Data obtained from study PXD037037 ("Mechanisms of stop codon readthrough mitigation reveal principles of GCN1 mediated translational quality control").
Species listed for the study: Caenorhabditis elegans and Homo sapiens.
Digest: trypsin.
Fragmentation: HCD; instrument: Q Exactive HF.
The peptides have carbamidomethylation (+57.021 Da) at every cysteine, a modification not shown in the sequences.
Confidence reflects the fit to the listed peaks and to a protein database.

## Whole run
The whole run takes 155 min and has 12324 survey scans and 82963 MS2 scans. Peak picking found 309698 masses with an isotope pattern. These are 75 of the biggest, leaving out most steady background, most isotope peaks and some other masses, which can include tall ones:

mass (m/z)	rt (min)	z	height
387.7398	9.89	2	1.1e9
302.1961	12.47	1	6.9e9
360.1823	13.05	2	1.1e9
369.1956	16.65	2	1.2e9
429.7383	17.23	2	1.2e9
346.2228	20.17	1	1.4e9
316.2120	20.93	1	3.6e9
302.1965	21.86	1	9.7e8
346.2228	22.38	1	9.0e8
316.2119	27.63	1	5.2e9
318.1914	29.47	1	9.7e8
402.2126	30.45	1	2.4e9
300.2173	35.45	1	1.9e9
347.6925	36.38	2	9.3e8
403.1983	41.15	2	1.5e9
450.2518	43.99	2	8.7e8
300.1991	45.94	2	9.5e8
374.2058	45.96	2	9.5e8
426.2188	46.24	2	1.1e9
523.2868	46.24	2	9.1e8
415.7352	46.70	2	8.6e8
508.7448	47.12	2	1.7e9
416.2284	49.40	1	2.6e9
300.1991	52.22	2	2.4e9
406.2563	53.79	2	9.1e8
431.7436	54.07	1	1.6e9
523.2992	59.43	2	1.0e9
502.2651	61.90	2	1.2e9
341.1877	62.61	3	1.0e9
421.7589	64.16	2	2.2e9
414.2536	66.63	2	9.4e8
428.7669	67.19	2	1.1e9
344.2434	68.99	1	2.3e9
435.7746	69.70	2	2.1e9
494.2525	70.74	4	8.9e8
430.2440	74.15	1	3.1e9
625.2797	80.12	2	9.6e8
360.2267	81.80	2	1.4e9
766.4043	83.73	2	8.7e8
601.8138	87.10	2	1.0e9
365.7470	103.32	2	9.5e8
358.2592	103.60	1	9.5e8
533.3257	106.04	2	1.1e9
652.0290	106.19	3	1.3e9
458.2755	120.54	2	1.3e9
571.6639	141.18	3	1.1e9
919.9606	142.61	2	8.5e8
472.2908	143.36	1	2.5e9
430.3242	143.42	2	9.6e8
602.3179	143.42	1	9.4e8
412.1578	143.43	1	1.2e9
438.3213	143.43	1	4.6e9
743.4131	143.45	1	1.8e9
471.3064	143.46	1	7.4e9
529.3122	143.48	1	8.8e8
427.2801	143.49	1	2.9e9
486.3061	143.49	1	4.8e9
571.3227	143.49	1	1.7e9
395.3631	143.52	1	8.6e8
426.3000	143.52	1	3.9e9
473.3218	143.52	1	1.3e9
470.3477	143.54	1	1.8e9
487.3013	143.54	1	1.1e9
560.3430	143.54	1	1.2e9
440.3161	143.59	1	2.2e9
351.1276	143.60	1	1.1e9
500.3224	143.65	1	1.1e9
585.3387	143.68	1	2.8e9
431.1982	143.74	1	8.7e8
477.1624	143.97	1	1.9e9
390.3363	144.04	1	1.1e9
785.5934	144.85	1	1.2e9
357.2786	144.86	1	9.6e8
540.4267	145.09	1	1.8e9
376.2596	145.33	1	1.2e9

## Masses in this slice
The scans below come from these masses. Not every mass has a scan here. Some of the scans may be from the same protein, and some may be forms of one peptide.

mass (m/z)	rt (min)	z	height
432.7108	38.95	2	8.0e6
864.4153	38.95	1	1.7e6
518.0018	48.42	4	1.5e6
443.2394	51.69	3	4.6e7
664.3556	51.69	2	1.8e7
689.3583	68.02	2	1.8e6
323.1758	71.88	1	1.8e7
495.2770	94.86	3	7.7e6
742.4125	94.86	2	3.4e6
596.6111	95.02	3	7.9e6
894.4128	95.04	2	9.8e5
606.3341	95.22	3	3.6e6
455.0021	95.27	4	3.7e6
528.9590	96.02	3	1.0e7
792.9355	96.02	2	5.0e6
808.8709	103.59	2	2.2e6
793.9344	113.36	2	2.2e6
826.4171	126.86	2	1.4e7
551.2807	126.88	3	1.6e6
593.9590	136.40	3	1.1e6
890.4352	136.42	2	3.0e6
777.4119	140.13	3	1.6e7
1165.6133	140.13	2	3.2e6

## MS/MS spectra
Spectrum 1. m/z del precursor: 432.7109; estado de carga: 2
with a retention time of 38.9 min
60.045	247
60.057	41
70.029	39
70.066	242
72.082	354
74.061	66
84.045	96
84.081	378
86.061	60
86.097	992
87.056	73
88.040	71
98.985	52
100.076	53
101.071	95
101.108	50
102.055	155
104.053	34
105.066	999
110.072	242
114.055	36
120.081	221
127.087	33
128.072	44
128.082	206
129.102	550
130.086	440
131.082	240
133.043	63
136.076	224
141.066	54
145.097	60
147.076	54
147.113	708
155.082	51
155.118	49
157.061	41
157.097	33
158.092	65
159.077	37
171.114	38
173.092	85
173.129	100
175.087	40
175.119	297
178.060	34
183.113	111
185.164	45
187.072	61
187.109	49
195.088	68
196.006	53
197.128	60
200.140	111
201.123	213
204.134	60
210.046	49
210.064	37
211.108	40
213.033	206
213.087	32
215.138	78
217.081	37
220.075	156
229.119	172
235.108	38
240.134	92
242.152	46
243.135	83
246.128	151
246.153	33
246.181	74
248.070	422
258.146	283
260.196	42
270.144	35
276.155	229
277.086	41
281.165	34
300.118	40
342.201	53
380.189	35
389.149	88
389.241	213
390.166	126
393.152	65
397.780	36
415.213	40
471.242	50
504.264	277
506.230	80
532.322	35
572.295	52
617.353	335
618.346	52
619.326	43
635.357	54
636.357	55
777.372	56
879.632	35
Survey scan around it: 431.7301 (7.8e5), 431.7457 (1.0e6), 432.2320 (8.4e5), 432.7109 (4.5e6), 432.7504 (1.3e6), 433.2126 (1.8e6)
Matched peaks: 60.045 a1; 84.045 immonium E-H2O; 84.081 immonium K-NH3; 86.097 immonium L/I; 88.040 immonium D; 101.108 immonium K; 102.055 immonium E; 129.102 y1-H2O; 130.086 y1-NH3; 133.043 immonium C(cam); 147.113 y1; 220.075 a2; 248.070 b2; 258.146 y2-H2O; 276.155 y2; 342.201 int IDI; 380.189 y6-H2O^2; 389.149 int CID; 389.241 y3; 471.242 int IDIE; 504.264 y4; 617.353 y5; 777.372 y6
Plausible peptides: {"SCIDIEK": "confident"}

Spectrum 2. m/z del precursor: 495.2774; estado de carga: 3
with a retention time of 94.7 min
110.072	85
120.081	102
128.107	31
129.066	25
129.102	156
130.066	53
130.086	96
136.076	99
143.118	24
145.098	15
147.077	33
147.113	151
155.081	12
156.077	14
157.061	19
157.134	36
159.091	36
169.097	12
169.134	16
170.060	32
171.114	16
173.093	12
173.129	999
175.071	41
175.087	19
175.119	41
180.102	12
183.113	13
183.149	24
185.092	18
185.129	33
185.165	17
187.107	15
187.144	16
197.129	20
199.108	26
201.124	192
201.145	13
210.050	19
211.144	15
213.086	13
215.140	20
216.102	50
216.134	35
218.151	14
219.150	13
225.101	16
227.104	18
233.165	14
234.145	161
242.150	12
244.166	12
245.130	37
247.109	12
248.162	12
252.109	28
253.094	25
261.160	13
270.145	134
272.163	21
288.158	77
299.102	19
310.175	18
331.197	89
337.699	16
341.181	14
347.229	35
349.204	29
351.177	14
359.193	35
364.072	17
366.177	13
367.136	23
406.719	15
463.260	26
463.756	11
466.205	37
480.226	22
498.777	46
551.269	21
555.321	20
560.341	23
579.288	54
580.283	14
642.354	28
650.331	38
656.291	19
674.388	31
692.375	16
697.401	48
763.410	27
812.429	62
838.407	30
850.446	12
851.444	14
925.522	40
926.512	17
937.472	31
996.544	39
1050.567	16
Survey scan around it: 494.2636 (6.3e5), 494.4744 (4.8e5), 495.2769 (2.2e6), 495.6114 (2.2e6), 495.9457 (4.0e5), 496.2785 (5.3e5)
Matched peaks: 110.072 immonium H; 129.102 y1-H2O; 130.086 y1-NH3; 147.077 int SS-CO; 147.113 y1; 157.061 int SS-H2O; 157.134 int LA-CO; 173.129 a2; 175.071 int SS; 183.113 b2-H2O; 185.129 int LA; 201.124 b2; 215.140 y4-NH3^2; 216.134 y2-H2O; 225.101 int DH-CO; 234.145 y2; 252.109 int HN; 253.094 int DH; 270.145 b3-H2O; 272.163 y5-NH3^2; 288.158 b3; 347.229 y3; 349.204 y6^2; 351.177 int HNV; 359.193 int SSLA; 366.177 int LDH; 367.136 int DHN; 406.719 y7^2; 463.260 y8^2; 466.205 int DHNV; 498.777 y9^2; 555.321 y10^2; 560.341 y5; 642.354 y12^2; 697.401 y6; 812.429 y7; 996.544 y9
Plausible peptides: {"SLSSLALDHNVISK": "confident"}

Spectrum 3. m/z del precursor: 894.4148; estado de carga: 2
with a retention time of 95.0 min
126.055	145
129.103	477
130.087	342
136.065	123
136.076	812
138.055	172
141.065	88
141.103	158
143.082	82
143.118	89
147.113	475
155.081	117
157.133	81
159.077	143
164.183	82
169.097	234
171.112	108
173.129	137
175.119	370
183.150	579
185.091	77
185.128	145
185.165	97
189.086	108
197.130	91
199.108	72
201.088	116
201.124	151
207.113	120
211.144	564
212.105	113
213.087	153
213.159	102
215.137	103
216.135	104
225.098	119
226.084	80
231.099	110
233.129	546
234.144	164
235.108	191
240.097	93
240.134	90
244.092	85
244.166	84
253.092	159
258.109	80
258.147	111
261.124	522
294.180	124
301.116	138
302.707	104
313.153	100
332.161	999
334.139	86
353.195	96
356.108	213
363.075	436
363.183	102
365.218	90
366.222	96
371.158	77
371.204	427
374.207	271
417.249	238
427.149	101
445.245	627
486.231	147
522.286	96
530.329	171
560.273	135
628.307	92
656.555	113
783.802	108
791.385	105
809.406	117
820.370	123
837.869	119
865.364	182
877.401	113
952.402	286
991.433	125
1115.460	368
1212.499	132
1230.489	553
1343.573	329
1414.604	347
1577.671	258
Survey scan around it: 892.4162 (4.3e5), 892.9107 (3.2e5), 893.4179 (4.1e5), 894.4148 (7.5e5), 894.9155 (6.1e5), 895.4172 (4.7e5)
Matched peaks: 129.103 y1-H2O; 130.087 y1-NH3; 136.076 immonium Y; 147.113 y1; 157.133 int AI-CO; 183.150 a2; 185.128 int AI; 207.113 int YA-CO; 211.144 b2; 216.135 y2-H2O; 225.098 int HS; 233.129 int PY-CO; 234.144 y2; 235.108 int YA; 253.092 int DH; 261.124 int PY; 332.161 int PYA; 353.195 y3-H2O; 371.204 y3; 374.207 b3; 417.249 a4; 445.245 b4; 486.231 y4; 560.273 int PYAID; 837.869 y14^2; 865.364 y7; 952.402 y8; 1115.460 y9; 1230.489 y10; 1343.573 y11; 1414.604 y12; 1577.671 y13
Plausible peptides: {"LPYAIDYSSYEDHSK": "confident"}

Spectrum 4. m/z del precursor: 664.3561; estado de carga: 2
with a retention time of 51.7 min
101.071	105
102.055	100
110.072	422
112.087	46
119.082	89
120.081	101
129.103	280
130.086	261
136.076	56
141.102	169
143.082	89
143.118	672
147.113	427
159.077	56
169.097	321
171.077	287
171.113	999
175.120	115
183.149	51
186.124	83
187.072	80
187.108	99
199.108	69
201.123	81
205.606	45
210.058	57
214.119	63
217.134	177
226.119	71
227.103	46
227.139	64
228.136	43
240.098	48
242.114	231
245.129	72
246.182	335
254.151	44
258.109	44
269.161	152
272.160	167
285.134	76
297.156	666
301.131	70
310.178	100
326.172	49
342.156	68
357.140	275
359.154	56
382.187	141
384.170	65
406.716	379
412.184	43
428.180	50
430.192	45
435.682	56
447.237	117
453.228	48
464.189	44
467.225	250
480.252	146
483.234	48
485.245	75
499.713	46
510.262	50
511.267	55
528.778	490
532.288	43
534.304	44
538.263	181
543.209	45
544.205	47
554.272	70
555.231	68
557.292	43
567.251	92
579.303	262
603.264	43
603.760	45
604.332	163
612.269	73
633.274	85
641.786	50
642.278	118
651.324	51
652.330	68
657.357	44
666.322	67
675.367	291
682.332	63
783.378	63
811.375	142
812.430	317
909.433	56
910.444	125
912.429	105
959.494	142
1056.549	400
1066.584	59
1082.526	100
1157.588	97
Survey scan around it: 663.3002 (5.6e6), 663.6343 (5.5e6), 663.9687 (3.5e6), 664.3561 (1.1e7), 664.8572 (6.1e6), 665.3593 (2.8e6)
Matched peaks: 101.071 immonium Q; 102.055 immonium E; 110.072 immonium H; 120.081 immonium F; 129.103 y1-H2O; 130.086 y1-NH3; 143.118 a2; 147.113 y1; 171.113 b2; 199.108 int TP; 201.123 int VT; 217.134 int PF-CO; 240.098 int QE-H2O; 245.129 int PF; 246.182 y2; 254.151 b3-H2O; 258.109 int QE; 272.160 b3; 285.134 int FH; 359.154 int TQE; 382.187 int PFH; 406.716 y7^2; 430.192 int ATQE; 453.228 int PFHA; 480.252 y8^2; 483.234 int TPFH; 528.778 y9^2; 554.272 int PFHAT; 579.303 y10^2; 604.332 y5; 657.357 y6-H2O; 675.367 y6; 682.332 int PFHATQ; 812.430 y7; 959.494 y8; 1056.549 y9; 1082.526 b10; 1157.588 y10
Plausible peptides: {"AVTPFHATQEVK": "confident"}

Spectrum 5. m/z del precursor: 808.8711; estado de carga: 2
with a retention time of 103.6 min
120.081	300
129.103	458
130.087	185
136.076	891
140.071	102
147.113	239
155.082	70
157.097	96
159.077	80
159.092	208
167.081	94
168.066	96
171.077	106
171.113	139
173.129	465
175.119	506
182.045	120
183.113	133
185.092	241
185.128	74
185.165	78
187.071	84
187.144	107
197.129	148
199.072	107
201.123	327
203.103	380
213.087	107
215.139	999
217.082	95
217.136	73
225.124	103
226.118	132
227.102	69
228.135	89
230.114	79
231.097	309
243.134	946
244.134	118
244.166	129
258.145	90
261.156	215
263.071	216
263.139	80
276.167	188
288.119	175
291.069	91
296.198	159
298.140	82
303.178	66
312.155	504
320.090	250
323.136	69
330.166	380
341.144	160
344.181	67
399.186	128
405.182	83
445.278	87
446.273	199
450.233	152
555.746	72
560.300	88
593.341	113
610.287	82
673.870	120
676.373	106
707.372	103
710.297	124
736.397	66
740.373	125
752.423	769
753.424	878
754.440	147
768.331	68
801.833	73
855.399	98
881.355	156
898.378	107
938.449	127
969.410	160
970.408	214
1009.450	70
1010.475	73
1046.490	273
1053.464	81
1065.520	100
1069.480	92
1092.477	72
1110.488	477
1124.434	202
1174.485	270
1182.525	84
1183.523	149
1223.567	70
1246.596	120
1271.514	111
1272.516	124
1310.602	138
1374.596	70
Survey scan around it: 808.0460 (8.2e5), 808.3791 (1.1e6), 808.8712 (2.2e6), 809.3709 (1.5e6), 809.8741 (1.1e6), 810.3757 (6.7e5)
Matched peaks: 120.081 immonium F; 175.119 y1; 215.139 a2; 225.124 b2-H2O; 243.134 b2; 258.145 int SIG; 276.167 y2; 312.155 b3-H2O; 320.090 int GDM(+15.99); 330.166 b3; 446.273 y4; 593.341 y5; 676.373 y6-CH4SO; 740.373 y6; 855.399 y7; 1053.464 y9-CH4SO; 1110.488 y10-CH4SO; 1174.485 y10; 1223.567 y11-CH4SO; 1310.602 y12-CH4SO; 1374.596 y12
Plausible peptides: {"IESIGDM(+15.99)DM(+15.99)FGLTR": "confident"}
Probably mixed in: TEGVDNKPEASTEGGGWFDAINK, 3+, precursor 808.05. Ions: 147.113 y1; 231.097 b2; 261.156 y2; 288.119 b3; 445.278 y4; 560.300 y5; 707.372 y6

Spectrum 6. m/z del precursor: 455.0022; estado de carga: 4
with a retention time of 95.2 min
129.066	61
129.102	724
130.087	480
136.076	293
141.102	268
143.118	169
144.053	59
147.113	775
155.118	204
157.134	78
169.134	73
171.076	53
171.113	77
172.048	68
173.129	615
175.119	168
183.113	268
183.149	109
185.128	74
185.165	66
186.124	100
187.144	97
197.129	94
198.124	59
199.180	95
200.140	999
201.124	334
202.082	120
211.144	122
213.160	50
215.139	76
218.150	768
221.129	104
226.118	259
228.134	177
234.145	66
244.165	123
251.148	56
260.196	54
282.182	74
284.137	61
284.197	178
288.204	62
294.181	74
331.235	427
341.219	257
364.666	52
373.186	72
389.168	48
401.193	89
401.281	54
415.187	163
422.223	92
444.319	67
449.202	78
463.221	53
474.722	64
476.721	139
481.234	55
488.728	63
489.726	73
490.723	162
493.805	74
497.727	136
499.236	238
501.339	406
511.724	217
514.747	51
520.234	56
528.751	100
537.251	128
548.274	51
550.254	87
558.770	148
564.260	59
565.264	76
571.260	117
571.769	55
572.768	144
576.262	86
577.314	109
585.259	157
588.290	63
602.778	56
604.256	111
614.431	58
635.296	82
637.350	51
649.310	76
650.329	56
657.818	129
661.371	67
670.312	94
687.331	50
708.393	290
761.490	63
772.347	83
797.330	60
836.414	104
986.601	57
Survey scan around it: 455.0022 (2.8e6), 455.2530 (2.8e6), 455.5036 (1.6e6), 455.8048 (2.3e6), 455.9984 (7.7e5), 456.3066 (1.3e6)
Matched peaks: 129.102 y1-H2O; 130.087 y1-NH3; 147.113 y1; 200.140 a2; 201.124 y2-NH3; 218.150 y2; 228.134 b2; 284.197 int LGL; 331.235 y3; 373.186 int PQF; 389.168 int NHH; 444.319 y4; 493.805 y9^2; 501.339 y5; 520.234 b9-NH3^2; 528.751 b9^2; 614.431 y6; 687.331 b12^2; 761.490 y7; 986.601 y9
Plausible peptides: {"NITNNHHPQFLGLIAK": "confident"}

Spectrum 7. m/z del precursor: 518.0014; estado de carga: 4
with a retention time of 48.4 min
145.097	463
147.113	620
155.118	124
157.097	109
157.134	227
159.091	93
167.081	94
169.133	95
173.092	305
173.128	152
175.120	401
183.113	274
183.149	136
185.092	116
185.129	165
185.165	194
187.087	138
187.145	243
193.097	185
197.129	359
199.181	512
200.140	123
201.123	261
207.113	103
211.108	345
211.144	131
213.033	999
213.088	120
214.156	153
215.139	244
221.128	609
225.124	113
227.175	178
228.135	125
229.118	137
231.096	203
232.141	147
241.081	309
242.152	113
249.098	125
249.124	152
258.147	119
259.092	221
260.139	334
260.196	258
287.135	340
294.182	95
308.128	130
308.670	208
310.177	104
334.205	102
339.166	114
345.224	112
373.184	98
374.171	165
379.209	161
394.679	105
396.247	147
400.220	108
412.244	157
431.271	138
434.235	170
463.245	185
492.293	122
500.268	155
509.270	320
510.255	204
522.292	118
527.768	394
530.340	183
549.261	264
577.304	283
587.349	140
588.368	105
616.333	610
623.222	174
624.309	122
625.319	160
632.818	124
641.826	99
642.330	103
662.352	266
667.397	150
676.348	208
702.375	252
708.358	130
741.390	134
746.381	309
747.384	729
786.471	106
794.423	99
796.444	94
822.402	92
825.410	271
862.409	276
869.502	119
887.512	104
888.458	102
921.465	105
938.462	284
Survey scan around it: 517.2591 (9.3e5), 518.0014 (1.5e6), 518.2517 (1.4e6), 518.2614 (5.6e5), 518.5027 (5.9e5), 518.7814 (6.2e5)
Matched peaks: 145.097 a2; 147.113 y1; 173.092 b2; 287.135 b3; 334.205 y5^2; 400.220 b4; 431.271 y3; 463.245 y7^2; 527.768 y8^2; 530.340 y4; 577.304 y9^2; 632.818 y10-H2O^2; 641.826 y10^2; 642.330 y10^2 M+1; 667.397 y5; 796.444 y6
Plausible peptides: {"TANLEEEEVEEEHVQRK": "confident"}

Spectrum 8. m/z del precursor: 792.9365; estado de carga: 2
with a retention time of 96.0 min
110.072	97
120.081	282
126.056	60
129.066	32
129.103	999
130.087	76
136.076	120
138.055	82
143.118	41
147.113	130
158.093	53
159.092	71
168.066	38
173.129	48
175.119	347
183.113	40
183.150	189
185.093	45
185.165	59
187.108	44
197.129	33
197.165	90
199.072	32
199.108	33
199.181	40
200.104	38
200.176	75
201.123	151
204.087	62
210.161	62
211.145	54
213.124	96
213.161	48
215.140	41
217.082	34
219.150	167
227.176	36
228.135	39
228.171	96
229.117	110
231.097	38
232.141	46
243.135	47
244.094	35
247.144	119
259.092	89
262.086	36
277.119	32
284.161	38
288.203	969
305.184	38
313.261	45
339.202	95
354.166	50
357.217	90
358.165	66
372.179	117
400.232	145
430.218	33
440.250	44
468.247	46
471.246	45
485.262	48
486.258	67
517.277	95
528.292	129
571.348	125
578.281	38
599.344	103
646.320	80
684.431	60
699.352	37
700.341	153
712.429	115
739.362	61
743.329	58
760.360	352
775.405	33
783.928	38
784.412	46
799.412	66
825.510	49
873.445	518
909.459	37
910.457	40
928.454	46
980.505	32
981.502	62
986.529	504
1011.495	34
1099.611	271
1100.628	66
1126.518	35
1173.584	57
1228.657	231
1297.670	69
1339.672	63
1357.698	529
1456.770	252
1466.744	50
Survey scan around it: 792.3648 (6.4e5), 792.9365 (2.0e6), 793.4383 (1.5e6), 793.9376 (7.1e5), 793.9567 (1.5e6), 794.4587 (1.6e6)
Matched peaks: 158.093 y1-NH3; 175.119 y1; 199.181 int LL-CO; 200.176 a2; 201.123 int VE-CO; 210.161 b2-H2O; 211.145 b2-NH3; 215.140 int EL-CO; 227.176 int LL; 228.135 int LN; 228.171 b2; 229.117 int VE; 231.097 int EE-CO; 243.135 int EL; 244.094 int NE; 259.092 int EE; 288.203 y2; 339.202 b3-H2O; 354.166 int EEL-H2O; 357.217 b3; 358.165 int VEE; 372.179 int EEL; 468.247 b4-H2O; 471.246 int VEEL; 485.262 int EELL; 486.258 b4; 517.277 y4; 571.348 a5; 599.344 b5; 646.320 y5; 684.431 a6; 712.429 b6; 743.329 y6-NH3; 760.360 y6; 783.928 precursor-H2O^2; 825.510 b7; 873.445 y7; 986.529 y8; 1099.611 y9; 1228.657 y10; 1297.670 b11; 1357.698 y11; 1456.770 y12
Plausible peptides: {"KVEELLLNENDIR": "confident"}

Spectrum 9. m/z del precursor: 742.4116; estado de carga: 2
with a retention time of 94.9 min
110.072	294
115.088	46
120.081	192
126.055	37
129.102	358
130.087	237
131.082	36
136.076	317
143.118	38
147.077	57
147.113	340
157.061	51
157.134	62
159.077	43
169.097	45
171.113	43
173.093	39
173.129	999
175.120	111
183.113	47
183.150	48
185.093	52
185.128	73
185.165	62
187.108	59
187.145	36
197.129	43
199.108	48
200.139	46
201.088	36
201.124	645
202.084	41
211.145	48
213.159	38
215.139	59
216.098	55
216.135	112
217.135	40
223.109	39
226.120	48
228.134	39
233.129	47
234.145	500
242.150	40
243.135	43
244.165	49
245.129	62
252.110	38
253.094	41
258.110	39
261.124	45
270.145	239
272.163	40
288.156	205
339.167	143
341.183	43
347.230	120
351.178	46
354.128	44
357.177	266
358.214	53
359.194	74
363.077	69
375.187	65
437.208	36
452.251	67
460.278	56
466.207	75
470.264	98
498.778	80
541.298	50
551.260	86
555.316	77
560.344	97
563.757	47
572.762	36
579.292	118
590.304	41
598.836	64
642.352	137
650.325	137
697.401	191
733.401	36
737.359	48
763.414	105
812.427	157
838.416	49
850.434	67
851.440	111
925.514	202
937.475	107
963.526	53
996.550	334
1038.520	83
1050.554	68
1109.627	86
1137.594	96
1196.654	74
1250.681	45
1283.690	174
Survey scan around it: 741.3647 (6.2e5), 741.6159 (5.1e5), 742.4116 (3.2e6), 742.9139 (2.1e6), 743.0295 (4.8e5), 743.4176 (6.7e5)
The same neutral mass as scan 2, at another charge and at about the same time. Recurring here: that scan's y3, y5, y6, y7, y9, y9^2, y10^2 and y12^2.
Matched peaks: 110.072 immonium H; 129.102 y1-H2O; 130.087 y1-NH3; 147.113 y1; 157.134 int LA-CO; 173.129 a2; 183.113 b2-H2O; 185.128 int LA; 185.165 int VI-CO; 201.124 b2; 213.159 int VI; 216.135 y2-H2O; 217.135 y2-H2O M+1; 234.145 y2; 252.110 int HN; 253.094 int DH; 270.145 b3-H2O; 272.163 int SLA; 288.156 b3; 347.230 y3; 351.178 int HNV; 357.177 b4-H2O; 359.194 int SSLA; 375.187 b4; 466.207 int DHNV; 470.264 b5-H2O; 498.778 y9^2; 541.298 b6-H2O; 555.316 y10^2; 560.344 y5; 598.836 y11^2; 642.352 y12^2; 697.401 y6; 733.401 precursor-H2O^2; 812.427 y7; 925.514 y8; 996.550 y9; 1038.520 b10; 1109.627 y10; 1137.594 b11; 1196.654 y11; 1250.681 b12; 1283.690 y12
Plausible peptides: {"SLSSLALDHNVISK": "confident"}

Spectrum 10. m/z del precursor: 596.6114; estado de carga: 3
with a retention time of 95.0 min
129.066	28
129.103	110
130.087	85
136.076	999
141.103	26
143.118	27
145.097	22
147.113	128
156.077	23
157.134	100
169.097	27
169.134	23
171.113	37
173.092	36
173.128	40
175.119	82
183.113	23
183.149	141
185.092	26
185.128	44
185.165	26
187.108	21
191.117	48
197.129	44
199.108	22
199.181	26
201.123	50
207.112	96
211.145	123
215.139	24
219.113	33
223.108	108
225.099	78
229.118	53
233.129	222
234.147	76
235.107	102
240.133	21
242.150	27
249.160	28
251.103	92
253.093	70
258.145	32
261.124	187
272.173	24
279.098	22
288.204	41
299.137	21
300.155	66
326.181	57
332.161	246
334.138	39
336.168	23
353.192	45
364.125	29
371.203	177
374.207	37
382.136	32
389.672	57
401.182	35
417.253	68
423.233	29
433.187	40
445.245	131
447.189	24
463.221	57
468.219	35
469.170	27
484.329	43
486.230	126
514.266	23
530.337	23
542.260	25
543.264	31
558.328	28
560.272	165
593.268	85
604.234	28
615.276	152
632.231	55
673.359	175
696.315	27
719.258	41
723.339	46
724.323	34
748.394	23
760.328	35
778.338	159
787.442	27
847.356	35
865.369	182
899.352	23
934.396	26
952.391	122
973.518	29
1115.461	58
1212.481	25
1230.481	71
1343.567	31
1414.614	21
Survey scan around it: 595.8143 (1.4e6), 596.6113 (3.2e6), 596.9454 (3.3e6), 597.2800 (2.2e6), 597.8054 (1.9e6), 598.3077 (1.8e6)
Same neutral mass as scan 3, at another charge and at about the same time. Shared peaks include scan 3's y3, y4, y7, y8, y9, y10, y11 and y12.
Matched peaks: 129.103 y1-H2O; 130.087 y1-NH3; 136.076 immonium Y; 147.113 y1; 157.134 int AI-CO; 183.149 a2; 185.128 int AI; 201.123 int ID-CO; 211.145 b2; 223.108 int YS-CO; 225.099 int HS; 229.118 int ID; 233.129 int PY-CO; 234.147 y2; 235.107 y4-NH3^2; 251.103 int YS; 253.093 int DH; 261.124 int PY; 279.098 int DY; 299.137 y5-H2O^2; 300.155 int AID; 332.161 int PYA; 353.192 y3-H2O; 364.125 int EDH-H2O; 371.203 y3; 374.207 b3; 382.136 int EDH; 389.672 y6^2; 417.253 a4; 433.187 y7^2; 445.245 b4; 463.221 int YAID; 468.219 y4-H2O; 469.170 int EDHS; 486.230 y4; 530.337 a5; 558.328 b5; 560.272 int PYAID; 615.276 y5; 673.359 b6; 723.339 int PYAIDY; 760.328 y6-H2O; 778.338 y6; 847.356 y7-H2O; 865.369 y7; 934.396 y8-H2O; 952.391 y8; 1115.461 y9; 1212.481 y10-H2O; 1230.481 y10; 1343.567 y11; 1414.614 y12
Plausible peptides: {"LPYAIDYSSYEDHSK": "confident"}

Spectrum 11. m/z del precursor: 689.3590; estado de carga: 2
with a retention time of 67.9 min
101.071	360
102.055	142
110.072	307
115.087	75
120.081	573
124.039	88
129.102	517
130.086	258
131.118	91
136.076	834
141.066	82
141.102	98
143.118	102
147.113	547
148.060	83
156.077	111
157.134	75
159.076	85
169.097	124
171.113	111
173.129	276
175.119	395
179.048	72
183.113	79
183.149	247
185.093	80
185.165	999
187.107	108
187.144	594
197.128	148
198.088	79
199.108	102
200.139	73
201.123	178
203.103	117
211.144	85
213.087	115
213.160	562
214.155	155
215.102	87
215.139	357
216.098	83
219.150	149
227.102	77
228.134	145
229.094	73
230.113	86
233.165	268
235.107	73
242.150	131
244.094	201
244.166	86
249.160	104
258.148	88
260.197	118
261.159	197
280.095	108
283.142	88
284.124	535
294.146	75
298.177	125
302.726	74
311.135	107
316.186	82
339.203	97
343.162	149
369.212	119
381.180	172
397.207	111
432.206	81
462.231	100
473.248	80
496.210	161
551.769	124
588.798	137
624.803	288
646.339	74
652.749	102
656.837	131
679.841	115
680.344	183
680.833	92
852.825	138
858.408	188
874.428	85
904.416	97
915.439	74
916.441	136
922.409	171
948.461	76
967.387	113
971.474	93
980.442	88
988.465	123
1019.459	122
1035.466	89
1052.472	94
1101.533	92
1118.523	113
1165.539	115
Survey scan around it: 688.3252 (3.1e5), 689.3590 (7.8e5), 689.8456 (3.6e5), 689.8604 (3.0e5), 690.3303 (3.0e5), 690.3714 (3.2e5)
Matched peaks: 129.102 y1-H2O; 130.086 y1-NH3; 147.113 y1; 185.165 a2; 213.160 b2; 294.146 y2; 381.180 y3; 432.206 y4-CH4SO; 496.210 y4; 646.339 y6-CH4SO; 680.344 precursor-H2O^2; 680.833 precursor-NH3^2; 874.428 y8-CH4SO; 988.465 y9-CH4SO; 1052.472 y9; 1165.539 y10
Plausible peptides: {"LVLNNNTIDSM(+15.99)K": "confident"}

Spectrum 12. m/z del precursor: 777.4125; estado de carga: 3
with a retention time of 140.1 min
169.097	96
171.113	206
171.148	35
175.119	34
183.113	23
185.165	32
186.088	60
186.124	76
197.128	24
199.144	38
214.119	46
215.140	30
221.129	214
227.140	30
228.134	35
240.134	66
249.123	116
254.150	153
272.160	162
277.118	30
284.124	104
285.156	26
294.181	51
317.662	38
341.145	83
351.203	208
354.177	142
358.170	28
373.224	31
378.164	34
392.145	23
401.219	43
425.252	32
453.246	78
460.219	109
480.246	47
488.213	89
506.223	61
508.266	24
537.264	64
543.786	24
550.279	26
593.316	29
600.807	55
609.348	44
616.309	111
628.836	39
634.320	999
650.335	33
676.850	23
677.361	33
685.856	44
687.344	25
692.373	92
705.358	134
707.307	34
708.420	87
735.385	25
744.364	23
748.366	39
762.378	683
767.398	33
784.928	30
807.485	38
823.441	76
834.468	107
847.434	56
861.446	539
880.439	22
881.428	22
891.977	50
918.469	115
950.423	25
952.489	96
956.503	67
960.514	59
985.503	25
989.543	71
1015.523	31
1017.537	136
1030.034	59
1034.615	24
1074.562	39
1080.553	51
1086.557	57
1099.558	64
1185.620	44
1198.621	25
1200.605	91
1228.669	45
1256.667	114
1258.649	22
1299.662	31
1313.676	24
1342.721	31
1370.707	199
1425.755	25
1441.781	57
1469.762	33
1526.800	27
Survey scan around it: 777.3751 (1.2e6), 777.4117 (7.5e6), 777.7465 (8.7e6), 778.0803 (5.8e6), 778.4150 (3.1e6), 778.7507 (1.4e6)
Matched peaks: 169.097 int PA; 171.113 b2; 171.148 int VV-CO; 186.088 int AN; 186.124 int NV-CO; 197.128 int VP; 199.144 int VV; 214.119 int NV; 215.140 int IT; 221.129 int TF-CO; 228.134 int VGA; 240.134 int PAA; 249.123 int TF; 254.150 b3-H2O; 272.160 b3; 277.118 int FE; 284.124 int PGE; 285.156 int ANV; 294.181 y2; 317.662 y6^2; 341.145 int PGEG; 351.203 y3; 354.177 int PAAN; 378.164 int TFE; 392.145 int FED; 401.219 b4-H2O; 453.246 int PAANV; 480.246 y4; 488.213 int PGEGF; 537.264 y5; 593.316 b11^2; 616.309 y6-H2O; 628.836 b12^2; 634.320 y6; 676.850 b13-H2O^2; 685.856 b13^2; 687.344 y7-H2O; 705.358 y7; 735.385 b14^2; 744.364 b7-H2O; 784.928 b15^2; 834.468 y17^2; 861.446 y9; 891.977 y18^2; 918.469 b8; 956.503 y19^2; 960.514 y10; 989.543 a9; 1017.537 b9; 1030.034 y20^2; 1074.562 y11; 1080.553 y21^2; 1185.620 b11; 1198.621 y13-H2O; 1228.669 a12; 1256.667 b12; 1313.676 y14; 1370.707 b13; 1441.781 a14; 1469.762 b14
Plausible peptides: {"GITFEDVRVPAANVVGAPGEGFK": "confident"}

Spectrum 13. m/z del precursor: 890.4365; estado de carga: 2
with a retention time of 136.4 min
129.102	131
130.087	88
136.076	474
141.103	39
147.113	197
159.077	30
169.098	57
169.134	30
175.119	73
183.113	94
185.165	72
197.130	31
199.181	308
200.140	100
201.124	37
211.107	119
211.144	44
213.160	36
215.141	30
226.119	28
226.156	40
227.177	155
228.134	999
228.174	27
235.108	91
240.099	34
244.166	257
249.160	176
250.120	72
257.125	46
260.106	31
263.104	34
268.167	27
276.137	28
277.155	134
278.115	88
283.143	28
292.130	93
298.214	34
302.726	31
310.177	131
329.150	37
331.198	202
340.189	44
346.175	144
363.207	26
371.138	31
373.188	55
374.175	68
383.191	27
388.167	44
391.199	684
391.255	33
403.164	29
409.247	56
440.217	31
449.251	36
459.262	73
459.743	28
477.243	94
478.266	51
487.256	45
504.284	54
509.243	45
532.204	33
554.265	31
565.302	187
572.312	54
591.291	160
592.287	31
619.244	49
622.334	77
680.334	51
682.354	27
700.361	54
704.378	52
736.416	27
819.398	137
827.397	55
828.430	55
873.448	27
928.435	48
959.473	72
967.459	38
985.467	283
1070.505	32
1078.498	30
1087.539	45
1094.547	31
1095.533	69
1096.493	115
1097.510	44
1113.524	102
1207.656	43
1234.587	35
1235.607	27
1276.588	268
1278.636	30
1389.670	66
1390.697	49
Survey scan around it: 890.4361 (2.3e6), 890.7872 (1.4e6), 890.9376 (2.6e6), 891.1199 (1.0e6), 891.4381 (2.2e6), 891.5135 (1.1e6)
Matched peaks: 129.102 y1-H2O; 130.087 y1-NH3; 136.076 immonium Y; 147.113 y1; 159.077 int GT; 200.140 a2; 211.107 b2-NH3; 226.156 y2-H2O; 228.134 b2; 235.108 int SF; 244.166 y2; 249.160 int YL-CO; 250.120 int NY-CO; 263.104 int FD; 277.155 int YL; 278.115 int NY; 292.130 int YQ; 331.198 y3; 363.207 a3; 373.188 b3-H2O; 374.175 b3-NH3; 391.199 b3; 440.217 int YLY; 478.266 y4; 487.256 b4-NH3; 504.284 b4; 554.265 int NYLY; 565.302 y5; 680.334 y6; 827.397 y7; 928.435 y8; 967.459 y9-H2O; 985.467 y9; 1096.493 y10-NH3; 1113.524 y10; 1276.588 y11; 1389.670 y12
Plausible peptides: {"LNYLYQGTFDSFSPK": "confident"}

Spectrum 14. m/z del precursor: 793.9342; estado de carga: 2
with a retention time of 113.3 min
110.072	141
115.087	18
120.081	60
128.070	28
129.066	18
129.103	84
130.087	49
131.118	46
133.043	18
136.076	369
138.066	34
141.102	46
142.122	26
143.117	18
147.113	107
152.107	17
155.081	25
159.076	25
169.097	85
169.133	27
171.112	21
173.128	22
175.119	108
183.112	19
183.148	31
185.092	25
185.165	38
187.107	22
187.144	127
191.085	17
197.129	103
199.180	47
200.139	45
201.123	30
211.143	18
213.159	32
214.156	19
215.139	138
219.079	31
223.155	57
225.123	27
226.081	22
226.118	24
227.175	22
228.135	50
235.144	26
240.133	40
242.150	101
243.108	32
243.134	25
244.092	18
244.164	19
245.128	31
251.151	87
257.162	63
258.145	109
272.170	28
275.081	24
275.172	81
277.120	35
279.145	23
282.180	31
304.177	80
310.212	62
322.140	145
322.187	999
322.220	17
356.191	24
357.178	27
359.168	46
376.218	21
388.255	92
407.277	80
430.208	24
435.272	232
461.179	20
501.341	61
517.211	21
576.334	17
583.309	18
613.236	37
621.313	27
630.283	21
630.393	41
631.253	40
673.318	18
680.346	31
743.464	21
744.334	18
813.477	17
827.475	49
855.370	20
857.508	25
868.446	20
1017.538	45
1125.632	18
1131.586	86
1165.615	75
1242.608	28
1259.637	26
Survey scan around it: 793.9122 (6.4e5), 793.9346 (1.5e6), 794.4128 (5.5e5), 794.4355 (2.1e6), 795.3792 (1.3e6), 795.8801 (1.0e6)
Matched peaks: 129.103 y1-H2O; 130.087 y1-NH3; 133.043 immonium C(cam); 147.113 y1; 187.144 a2; 197.129 b2-H2O; 215.139 b2; 257.162 y2-H2O; 258.145 y2-NH3; 275.172 y2; 310.212 b3-H2O; 356.191 int LQN; 357.178 int NLE; 388.255 y3; 501.341 y4; 517.211 int CNLE; 621.313 y10-H2O^2; 743.464 y6; 857.508 y7; 1017.538 y8; 1131.586 y9; 1242.608 y10-NH3; 1259.637 y10
Plausible peptides: {"LTLQNCNLEIIQK": "confident"}

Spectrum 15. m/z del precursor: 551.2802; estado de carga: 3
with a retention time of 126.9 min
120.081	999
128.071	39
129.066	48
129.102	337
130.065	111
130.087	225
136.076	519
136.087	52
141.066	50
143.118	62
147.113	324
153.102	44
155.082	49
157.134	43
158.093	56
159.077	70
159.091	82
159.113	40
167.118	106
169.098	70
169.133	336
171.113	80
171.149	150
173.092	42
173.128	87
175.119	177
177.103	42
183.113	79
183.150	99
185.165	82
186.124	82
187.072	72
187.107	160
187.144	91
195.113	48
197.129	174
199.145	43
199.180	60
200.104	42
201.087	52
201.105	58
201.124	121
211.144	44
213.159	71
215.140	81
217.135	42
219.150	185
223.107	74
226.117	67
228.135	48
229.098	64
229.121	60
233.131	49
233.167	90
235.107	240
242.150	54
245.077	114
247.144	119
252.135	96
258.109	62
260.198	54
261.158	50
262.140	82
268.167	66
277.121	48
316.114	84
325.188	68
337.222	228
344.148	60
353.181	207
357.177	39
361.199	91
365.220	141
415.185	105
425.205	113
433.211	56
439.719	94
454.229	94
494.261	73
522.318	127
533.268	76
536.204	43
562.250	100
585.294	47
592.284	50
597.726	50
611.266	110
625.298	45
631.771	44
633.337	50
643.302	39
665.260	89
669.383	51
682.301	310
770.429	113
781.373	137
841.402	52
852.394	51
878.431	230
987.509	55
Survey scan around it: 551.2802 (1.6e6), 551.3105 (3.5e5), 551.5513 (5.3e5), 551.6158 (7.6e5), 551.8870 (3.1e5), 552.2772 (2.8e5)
Matched peaks: 120.081 immonium F; 129.102 y1-H2O; 130.087 y1-NH3; 136.076 immonium Y; 147.113 y1; 219.150 a2; 228.135 int VAG; 247.144 b2; 258.109 int AGE; 262.140 y2; 268.167 int PVA; 316.114 int ADE; 325.188 int PVAG; 344.148 int DEV; 357.177 int VAGE; 415.185 int VADE; 425.205 y3; 433.211 b4; 439.719 y8^2; 454.229 int PVAGE; 562.250 b5; 611.266 y5; 643.302 b6-H2O; 682.301 y6; 781.373 y7; 878.431 y8
Plausible peptides: {"FVADEVIPVAGEYDK": "confident"}

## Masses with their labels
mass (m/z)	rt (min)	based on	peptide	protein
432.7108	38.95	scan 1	SCIDIEK	pan-1
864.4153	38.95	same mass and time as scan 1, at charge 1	SCIDIEK	pan-1
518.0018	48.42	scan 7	TANLEEEEVEEEHVQRK	Nulp1-pending protein (P90919)
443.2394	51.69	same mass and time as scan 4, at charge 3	AVTPFHATQEVK	dnpp-1
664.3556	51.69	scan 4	AVTPFHATQEVK	dnpp-1
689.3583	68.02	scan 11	LVLNNNTIDSM(+15.99)K	pan-1
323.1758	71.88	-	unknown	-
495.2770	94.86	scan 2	SLSSLALDHNVISK	pan-1
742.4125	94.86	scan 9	SLSSLALDHNVISK	pan-1
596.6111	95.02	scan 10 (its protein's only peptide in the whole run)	LPYAIDYSSYEDHSK	crn-6 (rests on one peptide)
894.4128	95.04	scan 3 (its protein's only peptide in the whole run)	LPYAIDYSSYEDHSK	crn-6 (rests on one peptide)
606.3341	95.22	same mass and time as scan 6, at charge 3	NITNNHHPQFLGLIAK	dnpp-1
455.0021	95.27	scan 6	NITNNHHPQFLGLIAK	dnpp-1
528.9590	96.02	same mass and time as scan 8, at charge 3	KVEELLLNENDIR	pan-1
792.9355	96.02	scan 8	KVEELLLNENDIR	pan-1
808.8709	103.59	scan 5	IESIGDM(+15.99)DM(+15.99)FGLTR	pan-1
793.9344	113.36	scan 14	LTLQNCNLEIIQK	pan-1
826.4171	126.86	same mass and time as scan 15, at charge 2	FVADEVIPVAGEYDK	acdh-7
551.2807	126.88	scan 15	FVADEVIPVAGEYDK	acdh-7
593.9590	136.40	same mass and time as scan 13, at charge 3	LNYLYQGTFDSFSPK	pan-1
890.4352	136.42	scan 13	LNYLYQGTFDSFSPK	pan-1
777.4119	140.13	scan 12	GITFEDVRVPAANVVGAPGEGFK	acdh-7
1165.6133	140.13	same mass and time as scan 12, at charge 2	GITFEDVRVPAANVVGAPGEGFK	acdh-7

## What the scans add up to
- Scans 1, 2, 5, 8, 9, 11, 13 and 14: 7 peptides of P-granule-associated novel protein 1 (pan-1, Q9U3A0). These scans cover residues 23-29, 176-188, 204-216, 273-284, 304-317, 398-411 and 432-446 of its 594 residues.
- Scans 4 and 6: 2 peptides of Aspartyl aminopeptidase (dnpp-1, Q19087). These scans cover residues 26-37 and 210-225 of its 470 residues.
- Scans 12 and 15: 2 peptides of Medium-chain specific acyl-CoA dehydrogenase, mitochondrial (acdh-7, Q22781). These scans cover residues 42-56 and 236-258 of its 412 residues.